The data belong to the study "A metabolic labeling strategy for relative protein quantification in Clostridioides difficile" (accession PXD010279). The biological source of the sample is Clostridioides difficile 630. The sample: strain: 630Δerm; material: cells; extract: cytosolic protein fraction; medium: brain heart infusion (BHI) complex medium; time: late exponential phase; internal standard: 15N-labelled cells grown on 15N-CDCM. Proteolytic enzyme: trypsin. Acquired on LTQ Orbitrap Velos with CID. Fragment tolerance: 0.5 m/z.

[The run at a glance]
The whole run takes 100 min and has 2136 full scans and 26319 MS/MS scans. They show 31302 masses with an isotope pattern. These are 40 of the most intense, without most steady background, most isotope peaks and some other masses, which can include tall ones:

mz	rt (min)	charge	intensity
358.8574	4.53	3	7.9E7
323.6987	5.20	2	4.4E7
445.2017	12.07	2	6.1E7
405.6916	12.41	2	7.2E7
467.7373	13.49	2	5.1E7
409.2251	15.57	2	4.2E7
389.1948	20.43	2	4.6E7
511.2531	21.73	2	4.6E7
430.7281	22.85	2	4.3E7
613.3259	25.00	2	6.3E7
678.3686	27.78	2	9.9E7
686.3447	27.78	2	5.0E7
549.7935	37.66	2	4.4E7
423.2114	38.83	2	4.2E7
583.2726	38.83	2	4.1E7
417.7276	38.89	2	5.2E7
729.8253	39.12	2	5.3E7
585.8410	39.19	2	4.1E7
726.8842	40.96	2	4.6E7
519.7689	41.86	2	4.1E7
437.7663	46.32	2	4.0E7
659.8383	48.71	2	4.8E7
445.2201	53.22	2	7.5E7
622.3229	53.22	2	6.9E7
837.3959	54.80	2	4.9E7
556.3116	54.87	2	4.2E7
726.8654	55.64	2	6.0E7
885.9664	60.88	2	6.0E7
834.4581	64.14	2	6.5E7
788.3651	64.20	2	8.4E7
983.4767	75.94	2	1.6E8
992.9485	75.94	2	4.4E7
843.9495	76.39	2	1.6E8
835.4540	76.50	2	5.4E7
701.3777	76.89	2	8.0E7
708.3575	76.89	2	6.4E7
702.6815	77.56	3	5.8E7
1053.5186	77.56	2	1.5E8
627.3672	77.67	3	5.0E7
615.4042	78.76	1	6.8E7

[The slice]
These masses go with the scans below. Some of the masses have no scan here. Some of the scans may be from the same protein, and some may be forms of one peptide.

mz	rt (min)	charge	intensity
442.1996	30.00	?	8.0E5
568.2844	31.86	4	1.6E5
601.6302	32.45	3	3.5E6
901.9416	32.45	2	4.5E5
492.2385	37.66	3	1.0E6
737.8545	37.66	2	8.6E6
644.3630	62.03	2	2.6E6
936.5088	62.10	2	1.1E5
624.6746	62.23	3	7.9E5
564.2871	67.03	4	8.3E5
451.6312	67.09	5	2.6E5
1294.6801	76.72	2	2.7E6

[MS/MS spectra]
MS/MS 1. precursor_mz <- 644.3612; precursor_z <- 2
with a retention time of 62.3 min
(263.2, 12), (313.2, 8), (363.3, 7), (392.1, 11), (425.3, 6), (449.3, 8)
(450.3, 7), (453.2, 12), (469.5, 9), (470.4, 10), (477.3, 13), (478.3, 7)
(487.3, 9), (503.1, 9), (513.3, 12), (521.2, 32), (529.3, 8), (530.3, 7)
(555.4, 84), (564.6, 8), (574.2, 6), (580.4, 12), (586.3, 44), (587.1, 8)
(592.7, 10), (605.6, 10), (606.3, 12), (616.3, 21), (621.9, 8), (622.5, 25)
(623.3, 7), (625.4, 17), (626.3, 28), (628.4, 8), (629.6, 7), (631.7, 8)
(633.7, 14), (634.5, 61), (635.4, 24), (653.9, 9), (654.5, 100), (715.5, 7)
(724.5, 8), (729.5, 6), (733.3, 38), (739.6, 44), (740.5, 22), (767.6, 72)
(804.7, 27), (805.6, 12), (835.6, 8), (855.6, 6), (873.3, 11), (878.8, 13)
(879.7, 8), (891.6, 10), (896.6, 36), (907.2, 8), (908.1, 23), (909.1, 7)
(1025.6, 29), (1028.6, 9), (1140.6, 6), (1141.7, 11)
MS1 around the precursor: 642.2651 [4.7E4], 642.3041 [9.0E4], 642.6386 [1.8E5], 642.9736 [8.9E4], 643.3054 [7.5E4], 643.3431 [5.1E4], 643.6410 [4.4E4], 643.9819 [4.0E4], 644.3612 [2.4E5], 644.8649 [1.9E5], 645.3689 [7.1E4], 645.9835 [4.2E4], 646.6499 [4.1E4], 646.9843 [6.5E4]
Peak assignments:
b2 263.2
b3 392.1
b4-H2O 503.1
y9++ 513.3
b4 521.2
y5 555.4
a5 606.3
b5-H2O 616.3
b5 634.5
y6 654.5
b6 733.3
y7 767.6
y8 896.6
y9 1025.6
b9 1028.6
y10 1140.6
b10 1141.7
Sequence: FDEEIVPVVIK (very high)
Source protein: Acetyl-CoA acetyltransferase (thlA, Q18AR0)

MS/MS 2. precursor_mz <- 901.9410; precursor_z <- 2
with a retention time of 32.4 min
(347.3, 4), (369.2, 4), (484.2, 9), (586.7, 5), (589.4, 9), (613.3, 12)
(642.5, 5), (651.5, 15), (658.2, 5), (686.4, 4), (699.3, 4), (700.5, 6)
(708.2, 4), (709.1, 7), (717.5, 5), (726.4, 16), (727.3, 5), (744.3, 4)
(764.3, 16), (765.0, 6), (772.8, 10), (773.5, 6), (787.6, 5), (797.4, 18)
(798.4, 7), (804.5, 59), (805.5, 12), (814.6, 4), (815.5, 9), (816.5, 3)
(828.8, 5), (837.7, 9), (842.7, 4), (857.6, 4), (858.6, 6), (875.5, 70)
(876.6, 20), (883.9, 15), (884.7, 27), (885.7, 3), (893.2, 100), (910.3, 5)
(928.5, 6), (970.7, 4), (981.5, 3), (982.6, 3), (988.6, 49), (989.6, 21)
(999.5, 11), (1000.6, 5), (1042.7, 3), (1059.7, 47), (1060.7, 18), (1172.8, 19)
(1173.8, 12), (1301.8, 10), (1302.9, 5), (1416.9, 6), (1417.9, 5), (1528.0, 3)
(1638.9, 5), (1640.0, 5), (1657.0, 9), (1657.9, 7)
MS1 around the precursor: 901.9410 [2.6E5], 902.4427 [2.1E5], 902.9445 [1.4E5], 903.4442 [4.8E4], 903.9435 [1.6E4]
Peak assignments:
y3 347.3
b3-H2O 369.2
b4-H2O 484.2
y5 589.4
b5-H2O 613.3
y12++ 651.5
y6-NH3 700.5
y13++ 709.1
y6 717.5
b6-H2O 726.4
b6 744.3
y14++ 772.8
b7-H2O 797.4
y7 804.5
y7 M+1 805.5
b7 815.5
b7 M+1 816.5
y15++ 837.7
y8-H2O 857.6
y8-NH3 858.6
y8 875.5
y8 M+1 876.6
p-H2O++ 893.2
b8 928.5
y9-H2O 970.7
b9-H2O 981.5
b9-NH3 982.6
y9 988.6
y9 M+1 989.6
b9 999.5
b9 M+1 1000.6
y10-NH3 1042.7
y10 1059.7
y10 M+1 1060.7
y11 1172.8
y11 M+1 1173.8
y12 1301.8
y12 M+1 1302.9
y13 1416.9
y13 M+1 1417.9
b15-H2O 1638.9
b15 or y15-NH3 1657.0
Sequence: EEQDELALASQNKAEK (very high)
Source protein: Acetyl-CoA acetyltransferase (thlA, Q18AR0)

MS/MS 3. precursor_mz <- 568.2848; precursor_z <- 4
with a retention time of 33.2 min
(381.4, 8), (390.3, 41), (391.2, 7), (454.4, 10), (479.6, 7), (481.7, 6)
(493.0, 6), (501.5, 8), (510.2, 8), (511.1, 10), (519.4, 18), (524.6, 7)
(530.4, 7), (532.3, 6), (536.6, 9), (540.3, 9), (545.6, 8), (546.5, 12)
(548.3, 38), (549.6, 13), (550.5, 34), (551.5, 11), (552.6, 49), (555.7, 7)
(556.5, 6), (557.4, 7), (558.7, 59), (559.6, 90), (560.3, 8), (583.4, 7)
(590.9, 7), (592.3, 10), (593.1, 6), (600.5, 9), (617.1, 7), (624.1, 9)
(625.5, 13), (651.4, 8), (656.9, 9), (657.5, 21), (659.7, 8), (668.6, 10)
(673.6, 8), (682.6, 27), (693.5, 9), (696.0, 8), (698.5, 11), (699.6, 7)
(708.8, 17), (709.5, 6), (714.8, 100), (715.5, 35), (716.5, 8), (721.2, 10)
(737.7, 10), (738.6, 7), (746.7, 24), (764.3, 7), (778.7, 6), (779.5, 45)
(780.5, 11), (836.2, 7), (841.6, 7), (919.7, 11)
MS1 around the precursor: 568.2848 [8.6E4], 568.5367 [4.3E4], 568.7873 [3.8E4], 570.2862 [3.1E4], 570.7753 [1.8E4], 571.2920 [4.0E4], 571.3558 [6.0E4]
Peak assignments:
y7++ 390.3
y8++ 454.4
b5 501.5
y9++ 511.1
b6 600.5
y16+++ 624.1
y5 625.5
y11++ 656.9
b12-H2O++ 673.6
y6 or b12++ 682.6
y18+++ 696.0
b7-NH3 698.5
b7 715.5
b7 M+1 716.5
b13-H2O++ 737.7
b13++ 746.7
y13++ 778.7
y7 779.5
y7 M+1 780.5
y14++ 836.2
Sequence: KGDTVVDKDEYIKPGTTM[Oxidation]EK (very high)
Source protein: Acetyl-CoA acetyltransferase (thlA, Q18AR0)

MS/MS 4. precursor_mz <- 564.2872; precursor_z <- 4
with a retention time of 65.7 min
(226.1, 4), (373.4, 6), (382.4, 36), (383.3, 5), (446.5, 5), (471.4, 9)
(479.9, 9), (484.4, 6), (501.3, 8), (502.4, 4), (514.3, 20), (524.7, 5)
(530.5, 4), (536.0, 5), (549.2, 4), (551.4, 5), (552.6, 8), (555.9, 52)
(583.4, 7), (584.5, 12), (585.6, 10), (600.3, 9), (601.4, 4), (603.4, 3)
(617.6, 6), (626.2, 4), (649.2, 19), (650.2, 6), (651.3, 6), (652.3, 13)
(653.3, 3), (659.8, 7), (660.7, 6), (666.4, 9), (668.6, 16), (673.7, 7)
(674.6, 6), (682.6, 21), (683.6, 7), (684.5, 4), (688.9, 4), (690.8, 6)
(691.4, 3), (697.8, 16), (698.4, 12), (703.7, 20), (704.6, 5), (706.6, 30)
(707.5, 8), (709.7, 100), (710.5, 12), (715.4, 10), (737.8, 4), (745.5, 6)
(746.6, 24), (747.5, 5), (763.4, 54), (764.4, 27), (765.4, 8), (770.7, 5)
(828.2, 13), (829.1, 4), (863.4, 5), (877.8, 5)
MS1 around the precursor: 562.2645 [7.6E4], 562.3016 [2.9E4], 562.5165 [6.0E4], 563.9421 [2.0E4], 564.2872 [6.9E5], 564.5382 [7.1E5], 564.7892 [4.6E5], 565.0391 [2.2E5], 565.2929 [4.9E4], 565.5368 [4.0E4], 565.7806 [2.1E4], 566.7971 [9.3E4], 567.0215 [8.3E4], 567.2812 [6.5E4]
Against scan 3, this peptide measures about 15.99 Da lighter. Recurring here: scan 3's b5, b6, b7 and b13++. Shifted by that mass, divided by the ion's charge: that scan's y7 to 763.4, y7++ to 382.4, y11++ to 649.2, y13++ to 770.7, y14++ to 828.2.
Peak assignments:
y7++ 382.4
b9++ 479.9
b5 501.3
y13+++ 514.3
y14+++ 552.6
y10++ 584.5
b6 600.3
b6 M+1 601.4
y11++ 649.2
y17+++ 652.3
y6 666.4
b12++ 682.6
b7-NH3 698.4
y12++ 706.6
y19+++ 709.7
b7 715.4
b13++ 746.6
y7 763.4
y7 M+1 764.4
y13++ 770.7
y14++ 828.2
Sequence: KGDTVVDKDEYIKPGTTMEK (very high)
Source protein: Acetyl-CoA acetyltransferase (thlA, Q18AR0)

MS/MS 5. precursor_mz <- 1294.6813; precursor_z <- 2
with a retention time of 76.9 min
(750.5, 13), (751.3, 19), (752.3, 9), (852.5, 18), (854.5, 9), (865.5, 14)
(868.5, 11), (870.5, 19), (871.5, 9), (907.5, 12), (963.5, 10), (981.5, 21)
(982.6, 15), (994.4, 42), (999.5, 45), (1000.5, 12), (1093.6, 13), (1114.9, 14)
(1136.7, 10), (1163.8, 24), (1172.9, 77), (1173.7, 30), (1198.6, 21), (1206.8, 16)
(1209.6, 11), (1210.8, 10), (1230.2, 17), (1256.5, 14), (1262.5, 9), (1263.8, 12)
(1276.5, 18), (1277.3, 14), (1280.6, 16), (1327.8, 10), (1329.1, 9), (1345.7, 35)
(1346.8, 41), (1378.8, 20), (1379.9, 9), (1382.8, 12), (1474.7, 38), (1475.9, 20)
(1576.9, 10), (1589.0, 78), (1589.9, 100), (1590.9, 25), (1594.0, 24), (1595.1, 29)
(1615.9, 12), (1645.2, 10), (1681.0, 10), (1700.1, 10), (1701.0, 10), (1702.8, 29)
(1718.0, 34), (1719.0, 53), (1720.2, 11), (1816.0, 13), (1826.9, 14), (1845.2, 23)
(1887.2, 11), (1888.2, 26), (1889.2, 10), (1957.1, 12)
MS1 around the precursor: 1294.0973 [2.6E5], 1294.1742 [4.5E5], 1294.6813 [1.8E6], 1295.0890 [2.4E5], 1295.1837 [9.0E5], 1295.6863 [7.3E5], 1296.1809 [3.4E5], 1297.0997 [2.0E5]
Peak assignments:
b8-H2O 852.5
b8 870.5
b8 M+1 871.5
y9 907.5
y10 994.4
b9 999.5
b9 M+1 1000.5
y11 1093.6
b23++ 1172.9
y12 1206.8
b11 1209.6
b12-NH3 1263.8
b12 1280.6
y14 1378.8
y14 M+1 1379.9
b15-NH3 1576.9
y16 1589.0
b15 1594.0
b15 M+1 1595.1
b16 1681.0
y17 1718.0
a17 1816.0
y19 1888.2
y19 M+1 1889.2
Sequence: EKAEELGIEPLATIVSYGTAGVDPK as its M+1 isotope (high)
Source protein: Acetyl-CoA acetyltransferase (thlA, Q18AR0)

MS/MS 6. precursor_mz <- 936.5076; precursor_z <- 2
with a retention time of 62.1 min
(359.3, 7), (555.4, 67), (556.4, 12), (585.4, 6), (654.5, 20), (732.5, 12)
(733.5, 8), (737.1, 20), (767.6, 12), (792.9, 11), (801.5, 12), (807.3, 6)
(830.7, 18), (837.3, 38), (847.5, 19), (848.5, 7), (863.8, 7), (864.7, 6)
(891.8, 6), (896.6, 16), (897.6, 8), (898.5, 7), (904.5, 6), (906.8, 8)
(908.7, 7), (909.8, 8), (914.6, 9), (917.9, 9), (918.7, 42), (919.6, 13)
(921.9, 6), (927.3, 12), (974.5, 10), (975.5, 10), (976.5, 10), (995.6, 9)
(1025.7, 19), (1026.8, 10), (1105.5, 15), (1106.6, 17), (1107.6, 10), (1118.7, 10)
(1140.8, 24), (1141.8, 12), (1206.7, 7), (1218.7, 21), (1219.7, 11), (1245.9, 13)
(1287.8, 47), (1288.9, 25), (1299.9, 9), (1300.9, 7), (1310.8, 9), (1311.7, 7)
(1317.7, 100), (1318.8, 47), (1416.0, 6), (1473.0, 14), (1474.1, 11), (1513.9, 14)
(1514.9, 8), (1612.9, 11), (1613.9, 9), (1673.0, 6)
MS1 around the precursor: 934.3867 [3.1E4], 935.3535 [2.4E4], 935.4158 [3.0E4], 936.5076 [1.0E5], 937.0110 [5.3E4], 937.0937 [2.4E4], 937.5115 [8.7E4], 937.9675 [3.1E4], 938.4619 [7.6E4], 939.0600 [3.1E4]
Relative to scan 1, this peptide measures about 584.29 Da heavier. The peaks in common include scan 1's y5, y6, y7, y8, y9 and y10. Shifted by that mass: that scan's b2 to 847.5 (b8 here), b3 to 976.5 (b9 here), b4 to 1105.5 (b10 here), b5 to 1218.7 (b11 here), b6 to 1317.7 (b12 here).
Peak assignments:
y3 359.3
y5 555.4
y5 M+1 556.4
b6 585.4
y6 654.5
b7 732.5
y13++ 737.1
y7 767.6
y14++ 801.5
y15++ 837.3
b8 847.5
b8 M+1 848.5
b16++ 863.8
y8 896.6
y8 M+1 897.6
b9 976.5
y9 1025.7
y9 M+1 1026.8
b10 1105.5
y10 1140.8
y10 M+1 1141.8
b11 1218.7
b11 M+1 1219.7
y11 1287.8
y11 M+1 1288.9
b12 1317.7
b12 M+1 1318.8
y12 1416.0
y13 1473.0
y13 M+1 1474.1
b14 1513.9
b14 M+1 1514.9
b15 1612.9
b15 M+1 1613.9
y15 1673.0
Sequence: AQAEGKFDEEIVPVVIK (very high)
Source protein: Acetyl-CoA acetyltransferase (thlA, Q18AR0)

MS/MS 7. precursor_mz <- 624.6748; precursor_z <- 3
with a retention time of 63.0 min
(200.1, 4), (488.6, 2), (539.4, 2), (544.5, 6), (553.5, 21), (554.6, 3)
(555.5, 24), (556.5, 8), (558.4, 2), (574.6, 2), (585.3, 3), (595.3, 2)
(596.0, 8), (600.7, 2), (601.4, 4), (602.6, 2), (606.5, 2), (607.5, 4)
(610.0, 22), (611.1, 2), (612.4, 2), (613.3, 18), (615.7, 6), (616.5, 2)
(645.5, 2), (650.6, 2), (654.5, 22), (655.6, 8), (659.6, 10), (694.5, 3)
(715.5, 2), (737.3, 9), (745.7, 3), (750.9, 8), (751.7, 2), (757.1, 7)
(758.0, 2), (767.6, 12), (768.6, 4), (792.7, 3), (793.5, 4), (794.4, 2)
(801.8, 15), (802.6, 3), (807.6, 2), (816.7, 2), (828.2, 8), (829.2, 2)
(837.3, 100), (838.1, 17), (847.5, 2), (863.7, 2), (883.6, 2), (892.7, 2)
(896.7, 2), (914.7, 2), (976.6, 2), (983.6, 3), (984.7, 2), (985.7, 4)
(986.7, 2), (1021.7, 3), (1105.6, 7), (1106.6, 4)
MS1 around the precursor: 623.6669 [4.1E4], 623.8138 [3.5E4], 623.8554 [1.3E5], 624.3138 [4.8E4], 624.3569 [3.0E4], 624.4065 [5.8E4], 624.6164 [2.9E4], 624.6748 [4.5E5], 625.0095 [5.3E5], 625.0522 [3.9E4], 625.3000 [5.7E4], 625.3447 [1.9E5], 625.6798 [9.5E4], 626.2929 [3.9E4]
Same neutral mass as scan 6, at another charge. Recurring here: scan 6's b10, y5, y6, y7, y8, y13++, y14++ and y15++.
Peak assignments:
b2 200.1
b10++ 553.5
y5 555.5
y5 M+1 556.5
b6 585.3
b11++ 610.0
y6 654.5
y6 M+1 655.6
b12++ 659.6
y13++ 737.3
y7 767.6
y7 M+1 768.6
y14++ 801.8
y15++ 837.3
b8 847.5
y8 896.7
b10 1105.6
b10 M+1 1106.6
Sequence: AQAEGKFDEEIVPVVIK (very high)
Source protein: Acetyl-CoA acetyltransferase (thlA, Q18AR0)

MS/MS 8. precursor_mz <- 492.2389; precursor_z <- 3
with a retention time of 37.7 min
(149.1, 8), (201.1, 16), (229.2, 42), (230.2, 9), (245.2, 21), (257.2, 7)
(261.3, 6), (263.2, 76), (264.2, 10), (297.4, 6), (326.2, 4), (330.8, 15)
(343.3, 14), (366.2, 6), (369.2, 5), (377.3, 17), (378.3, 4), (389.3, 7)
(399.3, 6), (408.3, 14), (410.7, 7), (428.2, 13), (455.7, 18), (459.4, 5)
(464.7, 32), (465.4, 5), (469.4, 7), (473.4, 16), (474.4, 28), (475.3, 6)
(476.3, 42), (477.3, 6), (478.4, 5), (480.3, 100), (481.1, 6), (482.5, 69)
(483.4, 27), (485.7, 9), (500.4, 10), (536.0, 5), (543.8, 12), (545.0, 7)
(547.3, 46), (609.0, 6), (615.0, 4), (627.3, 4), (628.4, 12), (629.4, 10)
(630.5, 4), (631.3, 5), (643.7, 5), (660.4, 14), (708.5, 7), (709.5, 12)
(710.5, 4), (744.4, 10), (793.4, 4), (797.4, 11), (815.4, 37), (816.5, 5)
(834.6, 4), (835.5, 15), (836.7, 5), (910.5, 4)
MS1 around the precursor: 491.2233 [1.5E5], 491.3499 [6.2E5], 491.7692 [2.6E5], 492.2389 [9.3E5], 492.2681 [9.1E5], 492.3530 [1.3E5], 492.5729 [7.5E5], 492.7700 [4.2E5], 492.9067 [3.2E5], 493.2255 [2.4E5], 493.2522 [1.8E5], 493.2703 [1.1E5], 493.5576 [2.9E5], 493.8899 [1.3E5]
Against scan 2, the neutral mass is about 328.17 Da lighter. Shared peaks include that scan's b6 and b7. Shifted by that mass: scan 2's y5 to 261.3 (y2 here), y6 to 389.3 (y3 here), y7 to 476.3 (y4 here), y8 to 547.3 (y5 here), y9 to 660.4 (y6 here).
Peak assignments:
y2 261.3
y6++ 330.8
y7++ 366.2
b3-H2O 369.2
y3 389.3
b7++ 408.3
b8-H2O++ 455.7
b8++ 464.7
y4 476.3
y4 M+1 477.3
b9++ 500.4
b10++ 543.8
y5 547.3
y11++ 609.0
b5 631.3
y6 660.4
b6 744.4
b7-H2O 797.4
b7 815.4
b7 M+1 816.5
b8-H2O 910.5
Sequence: EEQDELALASQNK (very high)
Source protein: Acetyl-CoA acetyltransferase (thlA, Q18AR0)

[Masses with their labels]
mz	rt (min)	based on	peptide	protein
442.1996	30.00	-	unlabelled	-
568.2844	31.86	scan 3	KGDTVVDKDEYIKPGTTM[Oxidation]EK	thlA
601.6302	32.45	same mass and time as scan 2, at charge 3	EEQDELALASQNKAEK	thlA
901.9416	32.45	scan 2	EEQDELALASQNKAEK	thlA
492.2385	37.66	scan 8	EEQDELALASQNK	thlA
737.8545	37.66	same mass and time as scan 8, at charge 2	EEQDELALASQNK	thlA
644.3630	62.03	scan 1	FDEEIVPVVIK	thlA
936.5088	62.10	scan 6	AQAEGKFDEEIVPVVIK	thlA
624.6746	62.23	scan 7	AQAEGKFDEEIVPVVIK	thlA
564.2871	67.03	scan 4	KGDTVVDKDEYIKPGTTMEK	thlA
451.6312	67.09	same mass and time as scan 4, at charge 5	KGDTVVDKDEYIKPGTTMEK	thlA
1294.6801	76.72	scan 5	EKAEELGIEPLATIVSYGTAGVDPK as its M+1 isotope	thlA

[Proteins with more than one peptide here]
- Scans 1, 2, 3, 4, 5, 6, 7 and 8: 6 peptides of Acetyl-CoA acetyltransferase (thlA, Q18AR0). These scans cover residues 173-205, 208-227 and 262-286 of its 391 residues.